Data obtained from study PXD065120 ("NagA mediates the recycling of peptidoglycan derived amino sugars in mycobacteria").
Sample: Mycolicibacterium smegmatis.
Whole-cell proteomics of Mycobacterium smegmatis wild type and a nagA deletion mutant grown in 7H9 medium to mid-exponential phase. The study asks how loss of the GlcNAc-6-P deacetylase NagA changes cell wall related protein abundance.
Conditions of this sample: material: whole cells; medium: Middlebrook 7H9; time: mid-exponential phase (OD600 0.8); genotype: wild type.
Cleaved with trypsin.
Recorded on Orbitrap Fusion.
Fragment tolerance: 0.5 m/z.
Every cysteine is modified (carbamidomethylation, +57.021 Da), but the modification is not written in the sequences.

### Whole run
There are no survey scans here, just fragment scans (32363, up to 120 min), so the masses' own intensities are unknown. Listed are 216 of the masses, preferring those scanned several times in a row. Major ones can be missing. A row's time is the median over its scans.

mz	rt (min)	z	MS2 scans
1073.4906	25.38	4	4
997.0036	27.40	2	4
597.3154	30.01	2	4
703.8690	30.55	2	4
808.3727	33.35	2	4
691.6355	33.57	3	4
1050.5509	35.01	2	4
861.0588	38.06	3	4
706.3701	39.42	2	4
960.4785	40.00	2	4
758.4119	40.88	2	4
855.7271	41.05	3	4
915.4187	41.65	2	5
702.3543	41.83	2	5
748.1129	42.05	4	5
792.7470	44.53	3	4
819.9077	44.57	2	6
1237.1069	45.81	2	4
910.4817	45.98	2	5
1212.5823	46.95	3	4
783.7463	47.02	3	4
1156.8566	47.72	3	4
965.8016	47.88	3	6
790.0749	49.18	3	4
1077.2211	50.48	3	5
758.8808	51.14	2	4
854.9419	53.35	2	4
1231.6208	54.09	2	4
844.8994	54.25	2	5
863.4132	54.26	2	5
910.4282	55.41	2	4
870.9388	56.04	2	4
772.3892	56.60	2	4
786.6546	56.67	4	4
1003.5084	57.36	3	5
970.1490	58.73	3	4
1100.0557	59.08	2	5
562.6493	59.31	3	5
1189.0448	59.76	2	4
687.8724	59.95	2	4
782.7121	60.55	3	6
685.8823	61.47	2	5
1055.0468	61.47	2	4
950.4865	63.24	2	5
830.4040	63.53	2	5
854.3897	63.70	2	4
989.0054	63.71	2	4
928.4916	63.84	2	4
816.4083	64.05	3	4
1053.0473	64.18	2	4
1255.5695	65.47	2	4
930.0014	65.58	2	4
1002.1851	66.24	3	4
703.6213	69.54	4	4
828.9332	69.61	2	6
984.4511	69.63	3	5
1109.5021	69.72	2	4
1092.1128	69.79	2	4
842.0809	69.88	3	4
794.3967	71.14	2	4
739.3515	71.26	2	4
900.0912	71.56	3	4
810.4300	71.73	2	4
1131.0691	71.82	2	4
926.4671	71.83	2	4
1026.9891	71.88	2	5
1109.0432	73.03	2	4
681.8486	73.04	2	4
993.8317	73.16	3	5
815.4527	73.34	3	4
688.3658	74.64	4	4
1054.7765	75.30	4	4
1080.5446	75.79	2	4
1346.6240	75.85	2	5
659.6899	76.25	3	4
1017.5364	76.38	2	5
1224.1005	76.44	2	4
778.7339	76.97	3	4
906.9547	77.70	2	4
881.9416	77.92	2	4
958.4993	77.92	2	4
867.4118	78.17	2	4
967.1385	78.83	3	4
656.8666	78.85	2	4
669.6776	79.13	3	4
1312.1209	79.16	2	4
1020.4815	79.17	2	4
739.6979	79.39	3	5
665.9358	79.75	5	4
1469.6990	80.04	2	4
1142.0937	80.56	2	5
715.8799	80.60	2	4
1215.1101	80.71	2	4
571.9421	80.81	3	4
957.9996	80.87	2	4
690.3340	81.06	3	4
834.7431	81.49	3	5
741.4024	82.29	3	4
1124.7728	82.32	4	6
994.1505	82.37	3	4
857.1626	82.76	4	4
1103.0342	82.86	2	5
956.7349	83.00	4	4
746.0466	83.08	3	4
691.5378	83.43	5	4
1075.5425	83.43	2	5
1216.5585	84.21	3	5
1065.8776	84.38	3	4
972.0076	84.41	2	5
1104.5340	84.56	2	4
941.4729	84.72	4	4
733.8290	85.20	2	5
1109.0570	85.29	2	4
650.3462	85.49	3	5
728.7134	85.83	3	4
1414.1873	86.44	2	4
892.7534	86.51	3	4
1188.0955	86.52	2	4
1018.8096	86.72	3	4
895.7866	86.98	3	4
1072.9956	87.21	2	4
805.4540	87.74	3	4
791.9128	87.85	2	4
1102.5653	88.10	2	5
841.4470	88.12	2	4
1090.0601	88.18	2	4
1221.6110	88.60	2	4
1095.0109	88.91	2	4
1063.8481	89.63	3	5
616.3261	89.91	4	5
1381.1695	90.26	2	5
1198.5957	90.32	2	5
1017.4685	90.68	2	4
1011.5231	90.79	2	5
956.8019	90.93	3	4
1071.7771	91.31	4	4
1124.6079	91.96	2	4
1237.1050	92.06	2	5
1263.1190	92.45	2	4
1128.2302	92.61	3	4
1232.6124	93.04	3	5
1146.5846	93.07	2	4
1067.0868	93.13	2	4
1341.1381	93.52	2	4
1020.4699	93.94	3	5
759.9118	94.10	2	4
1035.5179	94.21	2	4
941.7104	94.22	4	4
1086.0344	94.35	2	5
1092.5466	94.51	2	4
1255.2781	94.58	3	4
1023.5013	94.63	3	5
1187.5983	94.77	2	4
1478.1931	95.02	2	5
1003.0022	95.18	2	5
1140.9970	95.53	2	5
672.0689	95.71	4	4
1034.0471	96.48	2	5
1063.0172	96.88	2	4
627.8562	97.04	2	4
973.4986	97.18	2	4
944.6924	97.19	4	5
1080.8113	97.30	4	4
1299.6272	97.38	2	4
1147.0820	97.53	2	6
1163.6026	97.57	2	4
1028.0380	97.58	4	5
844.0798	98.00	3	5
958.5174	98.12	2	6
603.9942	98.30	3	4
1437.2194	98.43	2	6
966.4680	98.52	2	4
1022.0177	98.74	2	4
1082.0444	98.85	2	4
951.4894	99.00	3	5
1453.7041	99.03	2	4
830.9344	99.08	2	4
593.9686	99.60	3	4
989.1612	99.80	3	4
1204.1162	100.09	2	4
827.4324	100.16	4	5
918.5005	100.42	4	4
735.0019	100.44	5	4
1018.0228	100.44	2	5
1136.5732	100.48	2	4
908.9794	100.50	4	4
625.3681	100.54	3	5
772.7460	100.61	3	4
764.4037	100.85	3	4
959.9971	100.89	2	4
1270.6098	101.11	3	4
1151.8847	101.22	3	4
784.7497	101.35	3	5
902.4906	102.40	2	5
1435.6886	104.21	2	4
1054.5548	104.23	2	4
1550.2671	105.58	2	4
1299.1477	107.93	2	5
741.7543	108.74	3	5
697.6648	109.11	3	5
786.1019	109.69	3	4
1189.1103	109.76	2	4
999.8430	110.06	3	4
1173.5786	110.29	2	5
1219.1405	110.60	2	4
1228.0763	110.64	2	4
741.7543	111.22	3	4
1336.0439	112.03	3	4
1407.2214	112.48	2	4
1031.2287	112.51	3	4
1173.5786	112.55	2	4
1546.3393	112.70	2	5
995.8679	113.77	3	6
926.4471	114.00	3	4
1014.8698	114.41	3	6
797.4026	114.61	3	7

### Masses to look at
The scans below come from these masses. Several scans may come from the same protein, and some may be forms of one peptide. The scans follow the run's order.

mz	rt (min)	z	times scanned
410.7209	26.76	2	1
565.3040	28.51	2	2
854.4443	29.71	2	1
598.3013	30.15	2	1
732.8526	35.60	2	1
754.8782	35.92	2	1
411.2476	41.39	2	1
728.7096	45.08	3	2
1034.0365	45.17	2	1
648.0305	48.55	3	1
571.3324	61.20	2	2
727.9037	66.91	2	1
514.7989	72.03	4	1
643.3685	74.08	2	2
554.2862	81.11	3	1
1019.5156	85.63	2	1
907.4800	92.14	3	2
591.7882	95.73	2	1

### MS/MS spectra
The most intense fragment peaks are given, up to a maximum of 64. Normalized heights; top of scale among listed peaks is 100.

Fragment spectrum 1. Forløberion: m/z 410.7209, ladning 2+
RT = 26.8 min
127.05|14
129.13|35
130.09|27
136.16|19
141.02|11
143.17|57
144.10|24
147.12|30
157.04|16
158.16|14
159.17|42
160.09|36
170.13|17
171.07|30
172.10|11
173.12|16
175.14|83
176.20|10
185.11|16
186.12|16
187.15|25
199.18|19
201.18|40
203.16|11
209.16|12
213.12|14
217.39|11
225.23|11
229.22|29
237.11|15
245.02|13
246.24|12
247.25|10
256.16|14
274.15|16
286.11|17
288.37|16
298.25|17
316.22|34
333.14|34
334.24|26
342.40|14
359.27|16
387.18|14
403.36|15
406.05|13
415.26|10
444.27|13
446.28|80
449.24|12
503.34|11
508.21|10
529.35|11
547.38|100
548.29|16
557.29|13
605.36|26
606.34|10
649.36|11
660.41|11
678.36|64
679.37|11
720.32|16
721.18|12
Likeliest peptide: AAMTSLAR (secure, 99%)
From: Acyl-CoA dehydrogenase (MSMEG_2205, A0QUH1)
Ions assigned:
127.05|14 none
129.13|35 none
130.09|27 none
136.16|19 none
141.02|11 none
143.17|57 b2
144.10|24 none
147.12|30 none
157.04|16 none
158.16|14 none
159.17|42 none
160.09|36 none
170.13|17 none
171.07|30 none
172.10|11 none
173.12|16 none
175.14|83 y1
176.20|10 none
185.11|16 none
186.12|16 none
187.15|25 none
199.18|19 none
201.18|40 none
203.16|11 none
209.16|12 none
213.12|14 none
217.39|11 none
225.23|11 none
229.22|29 none
237.11|15 none
245.02|13 none
246.24|12 none
247.25|10 none
256.16|14 b3-18
274.15|16 b3
286.11|17 none
288.37|16 none
298.25|17 none
316.22|34 none
333.14|34 none
334.24|26 none
342.40|14 none
359.27|16 y3
387.18|14 none
403.36|15 none
406.05|13 none
415.26|10 none
444.27|13 none
446.28|80 y4
449.24|12 none
503.34|11 none
508.21|10 none
529.35|11 y5-18
547.38|100 y5
548.29|16 y5 13C
557.29|13 b6-18
605.36|26 none
606.34|10 none
649.36|11 none
660.41|11 y6-18
678.36|64 y6
679.37|11 y6 13C
720.32|16 none
721.18|12 none

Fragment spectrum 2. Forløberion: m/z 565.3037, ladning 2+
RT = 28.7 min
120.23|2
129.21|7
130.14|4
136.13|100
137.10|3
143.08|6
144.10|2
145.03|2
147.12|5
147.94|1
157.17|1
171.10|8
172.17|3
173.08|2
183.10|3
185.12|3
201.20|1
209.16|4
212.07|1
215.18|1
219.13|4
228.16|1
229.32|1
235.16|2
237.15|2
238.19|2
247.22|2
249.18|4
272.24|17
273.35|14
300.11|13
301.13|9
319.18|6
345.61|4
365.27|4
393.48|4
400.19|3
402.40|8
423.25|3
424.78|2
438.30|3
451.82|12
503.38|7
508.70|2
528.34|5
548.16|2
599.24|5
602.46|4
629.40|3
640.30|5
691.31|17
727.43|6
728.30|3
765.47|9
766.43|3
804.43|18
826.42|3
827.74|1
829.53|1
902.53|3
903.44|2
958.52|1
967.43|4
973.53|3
Likeliest peptide: GAVHYVALGDK (secure, 98%)
From: Nuclease SbcCD subunit D (MSMEG_5004, A0R267)
Ions assigned:
120.23|2 none
129.21|7 none
130.14|4 none
136.13|100 immonium Y
137.10|3 none
143.08|6 none
144.10|2 none
145.03|2 none
147.12|5 y1
147.94|1 none
157.17|1 none
171.10|8 none
172.17|3 none
173.08|2 none
183.10|3 none
185.12|3 none
201.20|1 none
209.16|4 none
212.07|1 none
215.18|1 none
219.13|4 none
228.16|1 b3
229.32|1 none
235.16|2 none
237.15|2 none
238.19|2 none
247.22|2 none
249.18|4 none
272.24|17 none
273.35|14 none
300.11|13 none
301.13|9 none
319.18|6 y3
345.61|4 none
365.27|4 b4
393.48|4 none
400.19|3 none
402.40|8 none
423.25|3 none
424.78|2 none
438.30|3 none
451.82|12 y8(2+)
503.38|7 y5
508.70|2 none
528.34|5 b5
548.16|2 none
599.24|5 none
602.46|4 y6
629.40|3 none
640.30|5 none
691.31|17 none
727.43|6 none
728.30|3 none
765.47|9 y7
766.43|3 y7 13C
804.43|18 none
826.42|3 none
827.74|1 none
829.53|1 none
902.53|3 y8
903.44|2 y8 13C
958.52|1 none
967.43|4 none
973.53|3 none

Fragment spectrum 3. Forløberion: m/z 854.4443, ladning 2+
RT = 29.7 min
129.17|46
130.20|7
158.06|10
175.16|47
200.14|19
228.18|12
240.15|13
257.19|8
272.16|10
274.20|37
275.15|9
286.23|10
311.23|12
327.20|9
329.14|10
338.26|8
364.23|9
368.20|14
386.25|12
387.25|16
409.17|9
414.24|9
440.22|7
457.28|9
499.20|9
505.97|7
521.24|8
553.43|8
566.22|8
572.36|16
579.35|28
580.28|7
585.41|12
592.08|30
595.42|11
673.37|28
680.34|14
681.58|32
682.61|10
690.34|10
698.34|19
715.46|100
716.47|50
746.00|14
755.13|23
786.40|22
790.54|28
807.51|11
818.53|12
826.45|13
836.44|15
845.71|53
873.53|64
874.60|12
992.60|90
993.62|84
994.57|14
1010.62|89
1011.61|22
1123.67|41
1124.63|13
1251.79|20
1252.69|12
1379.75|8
Likeliest peptide: AKEQQLHSLTYAYR (secure, 99%)
From: Large ribosomal subunit protein bL20 (rplT, A0QYU6)
Ions assigned:
129.17|46 none
130.20|7 none
158.06|10 y1-17
175.16|47 y1
200.14|19 b2
228.18|12 none
240.15|13 none
257.19|8 none
272.16|10 none
274.20|37 none
275.15|9 none
286.23|10 none
311.23|12 b3-18
327.20|9 none
329.14|10 b3
338.26|8 y2
364.23|9 none
368.20|14 none
386.25|12 none
387.25|16 none
409.17|9 y3
414.24|9 none
440.22|7 b4-17
457.28|9 b4
499.20|9 none
505.97|7 y8(2+)
521.24|8 none
553.43|8 y9-18(2+)
566.22|8 none
572.36|16 y4
579.35|28 none
580.28|7 none
585.41|12 b5
592.08|30 none
595.42|11 none
673.37|28 y5
680.34|14 b6-18
681.58|32 none
682.61|10 none
690.34|10 y11(2+)
698.34|19 b6
715.46|100 none
716.47|50 none
746.00|14 none
755.13|23 y12(2+)
786.40|22 y6
790.54|28 none
807.51|11 a7
818.53|12 b7-17
826.45|13 none
836.44|15 none
845.71|53 prec-18(2+)
873.53|64 y7
874.60|12 y7 13C
992.60|90 none
993.62|84 none
994.57|14 none
1010.62|89 y8
1011.61|22 y8 13C
1123.67|41 y9
1124.63|13 y9 13C
1251.79|20 y10
1252.69|12 y10 13C
1379.75|8 y11

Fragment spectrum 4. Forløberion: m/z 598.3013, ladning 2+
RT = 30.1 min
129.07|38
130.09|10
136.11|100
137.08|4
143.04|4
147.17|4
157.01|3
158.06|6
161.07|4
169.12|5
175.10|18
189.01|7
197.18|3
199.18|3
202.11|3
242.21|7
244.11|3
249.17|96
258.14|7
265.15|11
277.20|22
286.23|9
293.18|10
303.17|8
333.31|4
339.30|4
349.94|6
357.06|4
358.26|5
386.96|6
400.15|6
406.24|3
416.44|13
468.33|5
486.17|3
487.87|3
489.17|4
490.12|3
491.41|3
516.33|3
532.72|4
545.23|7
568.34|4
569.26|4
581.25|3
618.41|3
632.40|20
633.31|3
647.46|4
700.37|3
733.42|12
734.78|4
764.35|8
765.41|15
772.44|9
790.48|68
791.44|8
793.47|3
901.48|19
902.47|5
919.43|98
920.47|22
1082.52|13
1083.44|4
Likeliest peptide: LYEGTSEIQR (secure, 99%)
From: Acyl-CoA dehydrogenase (MSMEG_2205, A0QUH1)
Ions assigned:
129.07|38 none
130.09|10 none
136.11|100 immonium Y
137.08|4 none
143.04|4 none
147.17|4 none
157.01|3 none
158.06|6 y1-17
161.07|4 none
169.12|5 none
175.10|18 y1
189.01|7 none
197.18|3 none
199.18|3 none
202.11|3 none
242.21|7 none
244.11|3 none
249.17|96 a2
258.14|7 none
265.15|11 none
277.20|22 b2
286.23|9 y2-17
293.18|10 none
303.17|8 y2
333.31|4 none
339.30|4 none
349.94|6 none
357.06|4 none
358.26|5 none
386.96|6 none
400.15|6 none
406.24|3 b3
416.44|13 y3
468.33|5 none
486.17|3 none
487.87|3 none
489.17|4 none
490.12|3 none
491.41|3 none
516.33|3 none
532.72|4 none
545.23|7 y4
568.34|4 none
569.26|4 none
581.25|3 none
618.41|3 none
632.40|20 y5
633.31|3 none
647.46|4 none
700.37|3 none
733.42|12 y6
734.78|4 none
764.35|8 none
765.41|15 none
772.44|9 y7-18
790.48|68 y7
791.44|8 y7 13C
793.47|3 none
901.48|19 y8-18
902.47|5 none
919.43|98 y8
920.47|22 y8 13C
1082.52|13 y9
1083.44|4 y9 13C

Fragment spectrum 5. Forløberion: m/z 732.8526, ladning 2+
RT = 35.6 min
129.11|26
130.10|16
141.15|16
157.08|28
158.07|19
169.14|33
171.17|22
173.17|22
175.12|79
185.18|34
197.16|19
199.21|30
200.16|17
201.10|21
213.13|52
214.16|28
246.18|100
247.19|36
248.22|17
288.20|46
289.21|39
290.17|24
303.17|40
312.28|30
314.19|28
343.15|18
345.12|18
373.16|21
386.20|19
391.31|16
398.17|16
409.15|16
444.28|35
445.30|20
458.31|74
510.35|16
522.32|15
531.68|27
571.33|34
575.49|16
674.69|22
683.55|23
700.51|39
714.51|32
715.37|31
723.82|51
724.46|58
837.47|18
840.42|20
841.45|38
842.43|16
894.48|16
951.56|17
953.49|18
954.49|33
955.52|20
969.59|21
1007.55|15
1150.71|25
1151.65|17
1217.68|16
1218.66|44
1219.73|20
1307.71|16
Likeliest peptide: VGNDQNHELPWR (secure, 99%)
From: Pantothenate synthetase (panC, A0R580)
Ions assigned:
129.11|26 a2
130.10|16 none
141.15|16 none
157.08|28 b2
158.07|19 none
169.14|33 none
171.17|22 none
173.17|22 none
175.12|79 y1
185.18|34 none
197.16|19 none
199.21|30 none
200.16|17 none
201.10|21 none
213.13|52 none
214.16|28 none
246.18|100 none
247.19|36 none
248.22|17 none
288.20|46 none
289.21|39 none
290.17|24 none
303.17|40 none
312.28|30 none
314.19|28 none
343.15|18 y2-18
345.12|18 none
373.16|21 none
386.20|19 b4
391.31|16 none
398.17|16 none
409.15|16 none
444.28|35 none
445.30|20 none
458.31|74 y3
510.35|16 none
522.32|15 none
531.68|27 none
571.33|34 y4
575.49|16 none
674.69|22 none
683.55|23 y11(2+)
700.51|39 y5
714.51|32 none
715.37|31 none
723.82|51 prec-18(2+)
724.46|58 none
837.47|18 y6
840.42|20 none
841.45|38 none
842.43|16 none
894.48|16 b8
951.56|17 y7
953.49|18 none
954.49|33 none
955.52|20 none
969.59|21 none
1007.55|15 b9
1150.71|25 none
1151.65|17 none
1217.68|16 none
1218.66|44 none
1219.73|20 none
1307.71|16 none

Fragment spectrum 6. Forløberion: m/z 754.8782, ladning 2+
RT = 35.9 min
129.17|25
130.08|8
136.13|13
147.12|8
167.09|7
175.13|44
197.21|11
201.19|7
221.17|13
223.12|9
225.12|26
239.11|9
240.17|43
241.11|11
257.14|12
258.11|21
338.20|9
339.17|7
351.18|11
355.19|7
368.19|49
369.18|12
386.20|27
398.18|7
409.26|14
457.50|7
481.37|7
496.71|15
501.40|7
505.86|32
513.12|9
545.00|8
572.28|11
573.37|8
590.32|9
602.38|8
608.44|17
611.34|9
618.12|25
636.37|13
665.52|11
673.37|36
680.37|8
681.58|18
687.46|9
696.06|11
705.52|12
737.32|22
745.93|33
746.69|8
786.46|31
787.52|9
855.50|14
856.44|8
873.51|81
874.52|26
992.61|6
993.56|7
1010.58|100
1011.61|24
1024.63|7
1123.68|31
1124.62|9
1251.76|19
Relative to scan 3, the neutral mass is about 199.13 Da lighter. Shared peaks include that scan's y4, y5, y6, y7, y8, y8(2+), y9 and y10. Shifted by that mass: scan 3's b4 to 258.11 (b2 here), b5 to 386.20 (b3 here).
Likeliest peptide: EQQLHSLTYAYR (secure, 99%)
From: Large ribosomal subunit protein bL20 (rplT, A0QYU6)
Ions assigned:
129.17|25 none
130.08|8 none
136.13|13 immonium Y
147.12|8 none
167.09|7 none
175.13|44 y1
197.21|11 none
201.19|7 none
221.17|13 none
223.12|9 none
225.12|26 none
239.11|9 none
240.17|43 b2-18
241.11|11 none
257.14|12 none
258.11|21 b2
338.20|9 y2
339.17|7 none
351.18|11 none
355.19|7 none
368.19|49 b3-18
369.18|12 none
386.20|27 b3
398.18|7 none
409.26|14 y3
457.50|7 none
481.37|7 b4-18
496.71|15 none
501.40|7 none
505.86|32 y8(2+)
513.12|9 none
545.00|8 none
572.28|11 y4
573.37|8 none
590.32|9 none
602.38|8 none
608.44|17 a5
611.34|9 none
618.12|25 none
636.37|13 b5
665.52|11 none
673.37|36 y5
680.37|8 none
681.58|18 y11-18(2+)
687.46|9 none
696.06|11 none
705.52|12 none
737.32|22 none
745.93|33 prec-18(2+)
746.69|8 none
786.46|31 y6
787.52|9 y6 13C
855.50|14 y7-18
856.44|8 none
873.51|81 y7
874.52|26 y7 13C
992.61|6 y8-18
993.56|7 y8-17
1010.58|100 y8
1011.61|24 y8 13C
1024.63|7 none
1123.68|31 y9
1124.62|9 y9 13C
1251.76|19 y10

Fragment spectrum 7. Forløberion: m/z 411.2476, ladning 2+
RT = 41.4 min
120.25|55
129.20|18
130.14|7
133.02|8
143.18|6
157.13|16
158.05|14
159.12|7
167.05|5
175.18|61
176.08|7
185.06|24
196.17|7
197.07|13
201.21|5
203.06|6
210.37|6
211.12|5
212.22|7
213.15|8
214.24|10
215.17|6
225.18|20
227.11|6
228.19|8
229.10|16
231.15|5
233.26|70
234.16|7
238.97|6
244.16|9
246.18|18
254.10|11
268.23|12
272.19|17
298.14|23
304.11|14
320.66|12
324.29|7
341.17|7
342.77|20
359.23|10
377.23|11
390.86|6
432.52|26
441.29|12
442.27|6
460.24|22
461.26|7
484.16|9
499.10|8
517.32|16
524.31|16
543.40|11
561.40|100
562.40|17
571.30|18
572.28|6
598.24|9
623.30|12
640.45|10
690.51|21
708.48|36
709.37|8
Likeliest peptide: LFTTLAR (secure, 99%)
From: Glutathione S-transferase (MSMEG_5695, A0R440)
Ions assigned:
120.25|55 immonium F
129.20|18 none
130.14|7 none
133.02|8 none
143.18|6 none
157.13|16 y1-18
158.05|14 none
159.12|7 none
167.05|5 none
175.18|61 y1
176.08|7 none
185.06|24 none
196.17|7 none
197.07|13 none
201.21|5 none
203.06|6 none
210.37|6 none
211.12|5 none
212.22|7 none
213.15|8 none
214.24|10 none
215.17|6 none
225.18|20 none
227.11|6 none
228.19|8 y2-18
229.10|16 none
231.15|5 none
233.26|70 a2
234.16|7 none
238.97|6 none
244.16|9 none
246.18|18 y2
254.10|11 none
268.23|12 none
272.19|17 none
298.14|23 none
304.11|14 none
320.66|12 none
324.29|7 none
341.17|7 none
342.77|20 none
359.23|10 y3
377.23|11 none
390.86|6 none
432.52|26 none
441.29|12 none
442.27|6 none
460.24|22 y4
461.26|7 y4 13C
484.16|9 none
499.10|8 none
517.32|16 none
524.31|16 none
543.40|11 y5-18
561.40|100 y5
562.40|17 y5 13C
571.30|18 none
572.28|6 none
598.24|9 none
623.30|12 none
640.45|10 none
690.51|21 none
708.48|36 y6
709.37|8 y6 13C

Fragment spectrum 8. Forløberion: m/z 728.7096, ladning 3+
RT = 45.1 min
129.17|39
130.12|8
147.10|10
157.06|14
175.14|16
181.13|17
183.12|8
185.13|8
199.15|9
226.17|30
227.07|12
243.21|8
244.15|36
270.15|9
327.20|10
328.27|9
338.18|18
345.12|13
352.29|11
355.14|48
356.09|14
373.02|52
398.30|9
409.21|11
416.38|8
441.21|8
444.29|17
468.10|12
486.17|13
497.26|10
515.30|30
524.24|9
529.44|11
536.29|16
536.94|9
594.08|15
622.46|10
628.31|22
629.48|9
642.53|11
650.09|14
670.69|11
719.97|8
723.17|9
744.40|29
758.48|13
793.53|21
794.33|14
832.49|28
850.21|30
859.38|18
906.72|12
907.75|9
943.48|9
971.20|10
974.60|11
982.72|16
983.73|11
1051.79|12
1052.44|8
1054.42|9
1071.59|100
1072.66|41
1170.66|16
Likeliest peptide: ENEILATDKVPDDIREQAK (secure, 99%)
From: Acyl-CoA dehydrogenase (MSMEG_2205, A0QUH1)
Ions assigned:
129.17|39 y1-18
130.12|8 none
147.10|10 y1
157.06|14 none
175.14|16 none
181.13|17 none
183.12|8 none
185.13|8 none
199.15|9 none
226.17|30 b2-18
227.07|12 none
243.21|8 none
244.15|36 b2
270.15|9 none
327.20|10 none
328.27|9 none
338.18|18 none
345.12|13 a3
352.29|11 none
355.14|48 b3-18
356.09|14 none
373.02|52 b3 or y6(2+)
398.30|9 none
409.21|11 none
416.38|8 none
441.21|8 none
444.29|17 none
468.10|12 none
486.17|13 b4
497.26|10 none
515.30|30 none
524.24|9 none
529.44|11 none
536.29|16 y9(2+)
536.94|9 none
594.08|15 none
622.46|10 none
628.31|22 none
629.48|9 none
642.53|11 none
650.09|14 y11(2+)
670.69|11 none
719.97|8 none
723.17|9 none
744.40|29 y6
758.48|13 none
793.53|21 y14(2+)
794.33|14 none
832.49|28 none
850.21|30 y15(2+)
859.38|18 y7
906.72|12 y16(2+)
907.75|9 none
943.48|9 none
971.20|10 y17(2+)
974.60|11 y8
982.72|16 none
983.73|11 none
1051.79|12 none
1052.44|8 none
1054.42|9 none
1071.59|100 y9
1072.66|41 y9 13C
1170.66|16 y10

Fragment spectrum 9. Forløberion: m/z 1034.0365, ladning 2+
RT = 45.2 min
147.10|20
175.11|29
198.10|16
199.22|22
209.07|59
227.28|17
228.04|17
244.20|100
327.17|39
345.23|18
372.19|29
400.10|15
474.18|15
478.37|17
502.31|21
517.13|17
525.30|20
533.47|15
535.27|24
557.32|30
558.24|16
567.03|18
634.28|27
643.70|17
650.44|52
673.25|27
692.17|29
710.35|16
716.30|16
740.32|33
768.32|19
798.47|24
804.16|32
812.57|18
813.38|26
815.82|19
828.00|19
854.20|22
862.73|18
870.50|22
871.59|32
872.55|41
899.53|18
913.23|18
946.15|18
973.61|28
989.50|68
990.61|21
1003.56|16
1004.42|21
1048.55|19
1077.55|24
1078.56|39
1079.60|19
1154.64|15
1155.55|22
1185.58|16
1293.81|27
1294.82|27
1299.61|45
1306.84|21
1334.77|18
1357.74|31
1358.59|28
Likeliest peptide: AHYYVVHSDINPTQVVPK (secure, 99%)
From: Glutathione S-transferase (MSMEG_5695, A0R440)
Ions assigned:
147.10|20 y1
175.11|29 none
198.10|16 none
199.22|22 none
209.07|59 b2
227.28|17 none
228.04|17 none
244.20|100 y2
327.17|39 none
345.23|18 none
372.19|29 b3
400.10|15 none
474.18|15 none
478.37|17 none
502.31|21 none
517.13|17 b4-18
525.30|20 none
533.47|15 none
535.27|24 b4
557.32|30 none
558.24|16 none
567.03|18 none
634.28|27 b5
643.70|17 none
650.44|52 b11(2+)
673.25|27 none
692.17|29 none
710.35|16 none
716.30|16 none
740.32|33 none
768.32|19 y7
798.47|24 none
804.16|32 none
812.57|18 none
813.38|26 b14(2+)
815.82|19 none
828.00|19 none
854.20|22 none
862.73|18 none
870.50|22 b7
871.59|32 none
872.55|41 none
899.53|18 none
913.23|18 none
946.15|18 none
973.61|28 none
989.50|68 y17-18(2+)
990.61|21 none
1003.56|16 none
1004.42|21 none
1048.55|19 none
1077.55|24 none
1078.56|39 none
1079.60|19 none
1154.64|15 none
1155.55|22 none
1185.58|16 b10
1293.81|27 none
1294.82|27 none
1299.61|45 b11
1306.84|21 none
1334.77|18 y12
1357.74|31 none
1358.59|28 none

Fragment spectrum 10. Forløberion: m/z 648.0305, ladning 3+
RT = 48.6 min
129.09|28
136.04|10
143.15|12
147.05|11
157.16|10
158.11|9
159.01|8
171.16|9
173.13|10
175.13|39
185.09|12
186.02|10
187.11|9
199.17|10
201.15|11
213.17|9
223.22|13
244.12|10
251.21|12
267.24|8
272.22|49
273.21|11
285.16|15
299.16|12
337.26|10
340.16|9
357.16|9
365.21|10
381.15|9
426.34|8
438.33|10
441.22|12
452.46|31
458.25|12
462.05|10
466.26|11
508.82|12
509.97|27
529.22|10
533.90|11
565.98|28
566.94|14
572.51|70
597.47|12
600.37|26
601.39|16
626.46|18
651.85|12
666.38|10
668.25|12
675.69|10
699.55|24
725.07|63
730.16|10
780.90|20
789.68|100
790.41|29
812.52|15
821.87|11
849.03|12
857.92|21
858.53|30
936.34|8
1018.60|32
Likeliest peptide: AGVHEVRPGVQIVAAPWR (secure, 99%)
From: Nuclease SbcCD subunit D (MSMEG_5004, A0R267)
Ions assigned:
129.09|28 b2
136.04|10 none
143.15|12 none
147.05|11 none
157.16|10 y1-18
158.11|9 none
159.01|8 none
171.16|9 none
173.13|10 none
175.13|39 y1
185.09|12 none
186.02|10 none
187.11|9 none
199.17|10 none
201.15|11 none
213.17|9 none
223.22|13 none
244.12|10 none
251.21|12 none
267.24|8 none
272.22|49 none
273.21|11 none
285.16|15 none
299.16|12 none
337.26|10 a4
340.16|9 none
357.16|9 none
365.21|10 b4
381.15|9 none
426.34|8 none
438.33|10 none
441.22|12 y3-17
452.46|31 b9(2+)
458.25|12 y3
462.05|10 none
466.26|11 none
508.82|12 none
509.97|27 none
529.22|10 y4
533.90|11 none
565.98|28 b11(2+)
566.94|14 none
572.51|70 y15(3+)
597.47|12 y11(2+)
600.37|26 y5
601.39|16 none
626.46|18 none
651.85|12 none
666.38|10 none
668.25|12 none
675.69|10 y12(2+)
699.55|24 y6
725.07|63 y13(2+)
730.16|10 none
780.90|20 none
789.68|100 y14(2+)
790.41|29 none
812.52|15 y7
821.87|11 none
849.03|12 none
857.92|21 y15(2+)
858.53|30 none
936.34|8 y17(2+)
1018.60|32 none

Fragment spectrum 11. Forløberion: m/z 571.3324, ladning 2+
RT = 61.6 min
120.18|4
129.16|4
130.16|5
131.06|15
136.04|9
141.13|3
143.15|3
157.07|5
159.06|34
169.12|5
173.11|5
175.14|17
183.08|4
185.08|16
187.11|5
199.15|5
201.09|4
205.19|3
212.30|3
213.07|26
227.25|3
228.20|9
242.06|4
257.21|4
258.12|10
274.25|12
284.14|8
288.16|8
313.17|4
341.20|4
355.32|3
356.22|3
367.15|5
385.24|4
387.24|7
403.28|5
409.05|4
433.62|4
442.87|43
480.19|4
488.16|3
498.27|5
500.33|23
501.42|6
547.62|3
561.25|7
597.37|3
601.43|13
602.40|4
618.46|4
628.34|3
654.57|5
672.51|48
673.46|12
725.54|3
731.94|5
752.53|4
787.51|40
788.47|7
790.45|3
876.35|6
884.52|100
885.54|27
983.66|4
Likeliest peptide: SAVPDATLVLR (secure, 99%)
From: RsbW protein (MSMEG_1803, A0QTD7)
Ions assigned:
120.18|4 none
129.16|4 none
130.16|5 none
131.06|15 a2
136.04|9 none
141.13|3 b2-18
143.15|3 none
157.07|5 y1-18
159.06|34 b2
169.12|5 none
173.11|5 none
175.14|17 y1
183.08|4 none
185.08|16 none
187.11|5 none
199.15|5 none
201.09|4 none
205.19|3 none
212.30|3 none
213.07|26 none
227.25|3 none
228.20|9 none
242.06|4 none
257.21|4 none
258.12|10 b3
274.25|12 none
284.14|8 none
288.16|8 y2
313.17|4 none
341.20|4 none
355.32|3 b4
356.22|3 none
367.15|5 none
385.24|4 none
387.24|7 y3
403.28|5 none
409.05|4 none
433.62|4 none
442.87|43 y8(2+)
480.19|4 none
488.16|3 none
498.27|5 none
500.33|23 y4
501.42|6 y4 13C
547.62|3 none
561.25|7 none
597.37|3 none
601.43|13 y5
602.40|4 y5 13C
618.46|4 none
628.34|3 none
654.57|5 none
672.51|48 y6
673.46|12 y6 13C
725.54|3 none
731.94|5 none
752.53|4 none
787.51|40 y7
788.47|7 y7 13C
790.45|3 none
876.35|6 none
884.52|100 y8
885.54|27 y8 13C
983.66|4 y9

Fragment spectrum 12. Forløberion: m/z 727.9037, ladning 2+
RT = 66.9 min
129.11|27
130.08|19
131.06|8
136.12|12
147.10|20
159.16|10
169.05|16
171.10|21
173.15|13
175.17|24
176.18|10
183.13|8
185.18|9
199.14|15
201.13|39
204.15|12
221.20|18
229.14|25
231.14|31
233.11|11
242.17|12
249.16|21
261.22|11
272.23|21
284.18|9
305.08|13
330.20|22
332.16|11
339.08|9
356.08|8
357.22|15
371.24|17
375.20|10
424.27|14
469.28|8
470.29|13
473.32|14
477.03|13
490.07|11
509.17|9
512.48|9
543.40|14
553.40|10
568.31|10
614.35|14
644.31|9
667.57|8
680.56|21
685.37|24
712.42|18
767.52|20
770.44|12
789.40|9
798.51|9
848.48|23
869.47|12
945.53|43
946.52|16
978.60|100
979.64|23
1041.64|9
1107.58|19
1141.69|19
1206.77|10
Likeliest peptide: FTVEPNSPIVVPR (secure, 99%)
From: N-carbamoyl-L-amino acid amidohydrolase (MSMEG_0819, A0QQN5)
Ions assigned:
129.11|27 none
130.08|19 none
131.06|8 none
136.12|12 none
147.10|20 none
159.16|10 none
169.05|16 none
171.10|21 none
173.15|13 none
175.17|24 y1
176.18|10 none
183.13|8 none
185.18|9 none
199.14|15 none
201.13|39 none
204.15|12 none
221.20|18 a2
229.14|25 none
231.14|31 b2-18
233.11|11 none
242.17|12 none
249.16|21 b2
261.22|11 none
272.23|21 y2
284.18|9 none
305.08|13 none
330.20|22 b3-18
332.16|11 none
339.08|9 none
356.08|8 none
357.22|15 none
371.24|17 y3
375.20|10 none
424.27|14 none
469.28|8 none
470.29|13 y4
473.32|14 none
477.03|13 none
490.07|11 y9(2+)
509.17|9 none
512.48|9 none
543.40|14 none
553.40|10 none
568.31|10 none
614.35|14 none
644.31|9 none
667.57|8 none
680.56|21 y6
685.37|24 none
712.42|18 none
767.52|20 y7
770.44|12 none
789.40|9 none
798.51|9 none
848.48|23 none
869.47|12 none
945.53|43 none
946.52|16 none
978.60|100 y9
979.64|23 y9 13C
1041.64|9 none
1107.58|19 y10
1141.69|19 none
1206.77|10 y11

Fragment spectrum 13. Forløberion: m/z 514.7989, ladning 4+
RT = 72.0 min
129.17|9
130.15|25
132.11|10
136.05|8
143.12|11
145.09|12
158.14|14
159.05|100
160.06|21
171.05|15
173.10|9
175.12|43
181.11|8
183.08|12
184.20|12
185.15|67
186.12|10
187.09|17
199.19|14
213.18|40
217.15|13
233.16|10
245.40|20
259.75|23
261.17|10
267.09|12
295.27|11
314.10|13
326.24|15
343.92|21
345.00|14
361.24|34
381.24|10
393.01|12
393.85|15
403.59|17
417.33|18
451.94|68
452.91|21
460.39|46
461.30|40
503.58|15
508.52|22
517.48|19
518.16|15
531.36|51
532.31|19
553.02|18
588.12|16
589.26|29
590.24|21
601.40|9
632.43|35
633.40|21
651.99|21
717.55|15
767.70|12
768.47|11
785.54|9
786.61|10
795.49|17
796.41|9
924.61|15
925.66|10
Likeliest peptide: IVLVPTMGALHEGHLTLVR (secure, 99%)
From: Pantothenate synthetase (panC, A0R580)
Ions assigned:
129.17|9 none
130.15|25 none
132.11|10 none
136.05|8 none
143.12|11 none
145.09|12 none
158.14|14 y1-17
159.05|100 none
160.06|21 none
171.05|15 none
173.10|9 none
175.12|43 y1
181.11|8 none
183.08|12 none
184.20|12 none
185.15|67 a2
186.12|10 none
187.09|17 none
199.19|14 none
213.18|40 b2
217.15|13 none
233.16|10 none
245.40|20 none
259.75|23 none
261.17|10 none
267.09|12 none
295.27|11 none
314.10|13 none
326.24|15 b3
343.92|21 none
345.00|14 none
361.24|34 none
381.24|10 none
393.01|12 none
393.85|15 none
403.59|17 none
417.33|18 none
451.94|68 none
452.91|21 none
460.39|46 none
461.30|40 none
503.58|15 none
508.52|22 none
517.48|19 none
518.16|15 none
531.36|51 y9(2+)
532.31|19 none
553.02|18 none
588.12|16 y10(2+)
589.26|29 none
590.24|21 none
601.40|9 y5
632.43|35 none
633.40|21 none
651.99|21 y12(2+)
717.55|15 y13(2+)
767.70|12 none
768.47|11 none
785.54|9 none
786.61|10 none
795.49|17 y7
796.41|9 y7 13C
924.61|15 y8
925.66|10 y8 13C

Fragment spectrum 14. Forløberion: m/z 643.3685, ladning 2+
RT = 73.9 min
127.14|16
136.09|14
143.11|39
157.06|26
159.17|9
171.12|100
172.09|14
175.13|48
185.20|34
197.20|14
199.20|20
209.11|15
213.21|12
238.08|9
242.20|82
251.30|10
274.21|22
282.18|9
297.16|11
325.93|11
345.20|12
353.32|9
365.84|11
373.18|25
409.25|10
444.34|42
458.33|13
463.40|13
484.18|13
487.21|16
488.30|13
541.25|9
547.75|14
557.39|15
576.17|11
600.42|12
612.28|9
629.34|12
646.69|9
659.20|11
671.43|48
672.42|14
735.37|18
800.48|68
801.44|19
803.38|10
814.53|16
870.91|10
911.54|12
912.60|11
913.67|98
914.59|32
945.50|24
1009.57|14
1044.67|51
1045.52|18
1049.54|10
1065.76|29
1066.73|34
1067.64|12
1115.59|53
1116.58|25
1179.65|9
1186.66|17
Likeliest peptide: VAAMLENLAVVR (secure, 99%)
From: RsbW protein (MSMEG_1803, A0QTD7)
Ions assigned:
127.14|16 none
136.09|14 none
143.11|39 a2
157.06|26 y1-18
159.17|9 none
171.12|100 b2
172.09|14 none
175.13|48 y1
185.20|34 none
197.20|14 none
199.20|20 none
209.11|15 none
213.21|12 none
238.08|9 none
242.20|82 b3
251.30|10 none
274.21|22 y2
282.18|9 none
297.16|11 none
325.93|11 none
345.20|12 a4
353.32|9 none
365.84|11 none
373.18|25 b4 or y3
409.25|10 none
444.34|42 y4
458.33|13 a5
463.40|13 none
484.18|13 none
487.21|16 none
488.30|13 none
541.25|9 none
547.75|14 none
557.39|15 y5
576.17|11 none
600.42|12 none
612.28|9 none
629.34|12 none
646.69|9 none
659.20|11 none
671.43|48 y6
672.42|14 y6 13C
735.37|18 none
800.48|68 y7
801.44|19 y7 13C
803.38|10 none
814.53|16 none
870.91|10 none
911.54|12 none
912.60|11 none
913.67|98 y8
914.59|32 y8 13C
945.50|24 none
1009.57|14 none
1044.67|51 y9
1045.52|18 y9 13C
1049.54|10 none
1065.76|29 none
1066.73|34 none
1067.64|12 none
1115.59|53 y10
1116.58|25 y10 13C
1179.65|9 none
1186.66|17 y11

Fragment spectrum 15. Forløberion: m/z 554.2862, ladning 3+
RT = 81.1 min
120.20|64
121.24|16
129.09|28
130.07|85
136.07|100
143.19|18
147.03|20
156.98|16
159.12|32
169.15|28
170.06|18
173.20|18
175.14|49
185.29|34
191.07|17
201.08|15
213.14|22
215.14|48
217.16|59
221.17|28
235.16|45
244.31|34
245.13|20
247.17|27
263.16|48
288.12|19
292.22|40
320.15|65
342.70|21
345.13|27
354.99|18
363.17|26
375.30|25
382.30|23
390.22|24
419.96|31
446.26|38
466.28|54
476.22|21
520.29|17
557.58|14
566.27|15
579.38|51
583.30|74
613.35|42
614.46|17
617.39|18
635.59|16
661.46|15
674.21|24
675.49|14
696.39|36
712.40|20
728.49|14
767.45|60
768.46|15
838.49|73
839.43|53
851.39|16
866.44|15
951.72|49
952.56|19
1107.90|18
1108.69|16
Likeliest peptide: FDGAYGVIAALHAAER (secure, 99%)
From: N-carbamoyl-L-amino acid amidohydrolase (MSMEG_0819, A0QQN5)
Ions assigned:
120.20|64 immonium F
121.24|16 none
129.09|28 none
130.07|85 none
136.07|100 immonium Y
143.19|18 none
147.03|20 none
156.98|16 none
159.12|32 none
169.15|28 none
170.06|18 none
173.20|18 none
175.14|49 y1
185.29|34 none
191.07|17 none
201.08|15 none
213.14|22 none
215.14|48 none
217.16|59 none
221.17|28 none
235.16|45 a2
244.31|34 none
245.13|20 none
247.17|27 none
263.16|48 b2
288.12|19 none
292.22|40 a3 or y5(2+)
320.15|65 b3
342.70|21 none
345.13|27 none
354.99|18 none
363.17|26 a4
375.30|25 y3
382.30|23 none
390.22|24 none
419.96|31 y8(2+)
446.26|38 y4
466.28|54 none
476.22|21 y9(2+)
520.29|17 none
557.58|14 none
566.27|15 y5-17
579.38|51 none
583.30|74 y5
613.35|42 none
614.46|17 none
617.39|18 none
635.59|16 none
661.46|15 none
674.21|24 none
675.49|14 none
696.39|36 y6
712.40|20 none
728.49|14 none
767.45|60 y7
768.46|15 y7 13C
838.49|73 y8
839.43|53 none
851.39|16 none
866.44|15 none
951.72|49 none
952.56|19 none
1107.90|18 none
1108.69|16 none

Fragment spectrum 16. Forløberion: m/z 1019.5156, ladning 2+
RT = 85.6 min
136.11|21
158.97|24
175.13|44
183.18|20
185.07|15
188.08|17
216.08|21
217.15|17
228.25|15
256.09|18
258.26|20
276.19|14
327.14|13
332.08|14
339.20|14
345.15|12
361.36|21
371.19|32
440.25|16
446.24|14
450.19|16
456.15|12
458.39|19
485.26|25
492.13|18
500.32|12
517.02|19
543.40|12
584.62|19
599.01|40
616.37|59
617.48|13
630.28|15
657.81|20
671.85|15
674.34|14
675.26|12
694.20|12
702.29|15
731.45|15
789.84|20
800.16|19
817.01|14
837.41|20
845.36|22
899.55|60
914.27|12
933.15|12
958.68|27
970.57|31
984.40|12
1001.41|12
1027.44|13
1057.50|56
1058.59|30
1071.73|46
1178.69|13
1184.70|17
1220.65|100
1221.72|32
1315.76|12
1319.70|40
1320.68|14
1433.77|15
Likeliest peptide: FSAGELNVYSAPADVAAVTR (secure, 99%)
From: Pantothenate synthetase (panC, A0R580)
Ions assigned:
136.11|21 immonium Y
158.97|24 none
175.13|44 y1
183.18|20 none
185.07|15 none
188.08|17 none
216.08|21 none
217.15|17 none
228.25|15 none
256.09|18 none
258.26|20 y2-18
276.19|14 y2
327.14|13 none
332.08|14 none
339.20|14 none
345.15|12 b4-18
361.36|21 none
371.19|32 none
440.25|16 none
446.24|14 y4
450.19|16 none
456.15|12 none
458.39|19 none
485.26|25 none
492.13|18 b5
500.32|12 y5-17
517.02|19 none
543.40|12 none
584.62|19 none
599.01|40 none
616.37|59 y6
617.48|13 y6 13C
630.28|15 none
657.81|20 none
671.85|15 none
674.34|14 none
675.26|12 none
694.20|12 none
702.29|15 b7-17
731.45|15 y7
789.84|20 none
800.16|19 none
817.01|14 none
837.41|20 none
845.36|22 none
899.55|60 y9
914.27|12 none
933.15|12 none
958.68|27 none
970.57|31 y10
984.40|12 none
1001.41|12 none
1027.44|13 none
1057.50|56 y11
1058.59|30 y11 13C
1071.73|46 none
1178.69|13 none
1184.70|17 none
1220.65|100 y12
1221.72|32 y12 13C
1315.76|12 none
1319.70|40 y13
1320.68|14 y13 13C
1433.77|15 y14

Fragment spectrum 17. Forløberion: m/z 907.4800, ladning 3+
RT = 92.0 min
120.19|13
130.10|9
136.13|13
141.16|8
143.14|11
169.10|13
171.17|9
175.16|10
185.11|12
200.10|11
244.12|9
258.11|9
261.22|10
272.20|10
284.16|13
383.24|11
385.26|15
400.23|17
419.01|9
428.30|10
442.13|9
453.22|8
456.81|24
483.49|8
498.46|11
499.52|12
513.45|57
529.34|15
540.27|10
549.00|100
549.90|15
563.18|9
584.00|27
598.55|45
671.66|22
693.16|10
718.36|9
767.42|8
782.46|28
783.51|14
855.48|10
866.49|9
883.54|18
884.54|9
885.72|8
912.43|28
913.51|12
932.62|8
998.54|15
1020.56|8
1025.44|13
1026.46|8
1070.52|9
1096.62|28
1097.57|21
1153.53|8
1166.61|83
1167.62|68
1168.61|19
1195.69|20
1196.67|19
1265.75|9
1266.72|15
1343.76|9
Likeliest peptide: TRPADADGAGIAVFLVPADTPGVEVGPK (secure, 99%)
From: Acyl-CoA dehydrogenase (MSMEG_2205, A0QUH1)
Ions assigned:
120.19|13 immonium F
130.10|9 none
136.13|13 none
141.16|8 none
143.14|11 none
169.10|13 none
171.17|9 none
175.16|10 none
185.11|12 none
200.10|11 none
244.12|9 y2
258.11|9 b2
261.22|10 none
272.20|10 none
284.16|13 y3-17
383.24|11 y4-17
385.26|15 none
400.23|17 y4
419.01|9 none
428.30|10 b9(2+)
442.13|9 none
453.22|8 none
456.81|24 b10(2+)
483.49|8 none
498.46|11 none
499.52|12 none
513.45|57 b11(2+)
529.34|15 y5
540.27|10 none
549.00|100 b12(2+)
549.90|15 none
563.18|9 none
584.00|27 y12(2+)
598.55|45 b13(2+)
671.66|22 none
693.16|10 none
718.36|9 none
767.42|8 none
782.46|28 y8
783.51|14 y8 13C
855.48|10 b9
866.49|9 y9-17
883.54|18 y9
884.54|9 y9 13C
885.72|8 none
912.43|28 b10
913.51|12 b10 13C
932.62|8 none
998.54|15 y10
1020.56|8 none
1025.44|13 b11
1026.46|8 b11 13C
1070.52|9 none
1096.62|28 b12 or b23(2+)
1097.57|21 none
1153.53|8 none
1166.61|83 y12
1167.62|68 y12 13C
1168.61|19 none
1195.69|20 b13
1196.67|19 b13 13C
1265.75|9 y13
1266.72|15 none
1343.76|9 none

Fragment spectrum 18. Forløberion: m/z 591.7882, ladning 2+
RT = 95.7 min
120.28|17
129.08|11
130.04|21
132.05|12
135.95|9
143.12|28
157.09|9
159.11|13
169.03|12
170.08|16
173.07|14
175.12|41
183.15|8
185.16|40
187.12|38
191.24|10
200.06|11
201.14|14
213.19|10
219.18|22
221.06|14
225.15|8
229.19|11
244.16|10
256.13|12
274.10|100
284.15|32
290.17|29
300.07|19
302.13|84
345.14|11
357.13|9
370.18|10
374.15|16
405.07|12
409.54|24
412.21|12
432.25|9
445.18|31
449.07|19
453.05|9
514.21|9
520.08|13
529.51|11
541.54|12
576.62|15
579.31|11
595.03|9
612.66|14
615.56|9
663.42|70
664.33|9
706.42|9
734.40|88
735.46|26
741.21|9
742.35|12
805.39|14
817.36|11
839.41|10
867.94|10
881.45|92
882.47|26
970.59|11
Likeliest peptide: DWFAAFAAQR (secure, 99%)
From: N-carbamoyl-L-amino acid amidohydrolase (MSMEG_0819, A0QQN5)
Ions assigned:
120.28|17 none
129.08|11 none
130.04|21 none
132.05|12 none
135.95|9 none
143.12|28 none
157.09|9 y1-18
159.11|13 immonium W
169.03|12 none
170.08|16 none
173.07|14 none
175.12|41 y1
183.15|8 none
185.16|40 none
187.12|38 none
191.24|10 none
200.06|11 none
201.14|14 none
213.19|10 none
219.18|22 none
221.06|14 none
225.15|8 none
229.19|11 none
244.16|10 none
256.13|12 none
274.10|100 a2
284.15|32 b2-18
290.17|29 none
300.07|19 none
302.13|84 b2
345.14|11 none
357.13|9 none
370.18|10 none
374.15|16 y3
405.07|12 none
409.54|24 none
412.21|12 none
432.25|9 none
445.18|31 y4
449.07|19 b3
453.05|9 none
514.21|9 none
520.08|13 b4
529.51|11 none
541.54|12 none
576.62|15 none
579.31|11 none
595.03|9 none
612.66|14 none
615.56|9 none
663.42|70 y6
664.33|9 y6 13C
706.42|9 none
734.40|88 y7
735.46|26 y7 13C
741.21|9 none
742.35|12 none
805.39|14 none
817.36|11 none
839.41|10 none
867.94|10 none
881.45|92 y8
882.47|26 y8 13C
970.59|11 none

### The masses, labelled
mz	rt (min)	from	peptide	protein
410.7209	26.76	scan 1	AAMTSLAR	Acyl-CoA dehydrogenase (A0QUH1)
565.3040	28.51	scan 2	GAVHYVALGDK	Nuclease SbcCD subunit D (A0R267)
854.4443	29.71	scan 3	AKEQQLHSLTYAYR	rplT
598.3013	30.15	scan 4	LYEGTSEIQR	Acyl-CoA dehydrogenase (A0QUH1)
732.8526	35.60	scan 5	VGNDQNHELPWR	panC
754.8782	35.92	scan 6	EQQLHSLTYAYR	rplT
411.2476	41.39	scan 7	LFTTLAR	Glutathione S-transferase (A0R440)
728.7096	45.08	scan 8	ENEILATDKVPDDIREQAK	Acyl-CoA dehydrogenase (A0QUH1)
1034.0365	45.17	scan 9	AHYYVVHSDINPTQVVPK	Glutathione S-transferase (A0R440)
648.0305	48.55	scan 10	AGVHEVRPGVQIVAAPWR	Nuclease SbcCD subunit D (A0R267)
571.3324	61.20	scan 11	SAVPDATLVLR	RsbW protein (A0QTD7)
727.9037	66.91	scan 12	FTVEPNSPIVVPR	N-carbamoyl-L-amino acid amidohydrolase (A0QQN5)
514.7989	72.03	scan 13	IVLVPTMGALHEGHLTLVR	panC
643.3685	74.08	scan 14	VAAMLENLAVVR	RsbW protein (A0QTD7)
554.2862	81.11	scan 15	FDGAYGVIAALHAAER	N-carbamoyl-L-amino acid amidohydrolase (A0QQN5)
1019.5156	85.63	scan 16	FSAGELNVYSAPADVAAVTR	panC
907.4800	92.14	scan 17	TRPADADGAGIAVFLVPADTPGVEVGPK	Acyl-CoA dehydrogenase (A0QUH1)
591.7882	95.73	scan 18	DWFAAFAAQR	N-carbamoyl-L-amino acid amidohydrolase (A0QQN5)

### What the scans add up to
- Scans 1, 4, 8 and 17: 4 peptides of Acyl-CoA dehydrogenase (MSMEG_2205, A0QUH1). These scans cover residues 38-56, 182-209, 246-253 and 373-382 of its 397 residues.
- Scans 2 and 10: 2 peptides of Nuclease SbcCD subunit D (MSMEG_5004, A0R267). These scans cover residues 115-132 and 188-198 of its 384 residues.
- Scans 3 and 6: 2 peptides of Large ribosomal subunit protein bL20 (rplT, A0QYU6). These scans cover residues 35-48 of its 129 residues.
- Scans 5, 13 and 16: 3 peptides of Pantothenate synthetase (panC, A0R580). These scans cover residues 9-28, 37-55 and 302-313 of its 314 residues.
- Scans 7 and 9: 2 peptides of Glutathione S-transferase (MSMEG_5695, A0R440). These scans cover residues 229-235 and 281-298 of its 341 residues.
- Scans 11 and 14: 2 peptides of RsbW protein (MSMEG_1803, A0QTD7). These scans cover residues 16-27 and 61-71 of its 138 residues.
- Scans 12, 15 and 18: 3 peptides of N-carbamoyl-L-amino acid amidohydrolase (MSMEG_0819, A0QQN5). These scans cover residues 38-47, 87-102 and 268-280 of its 419 residues.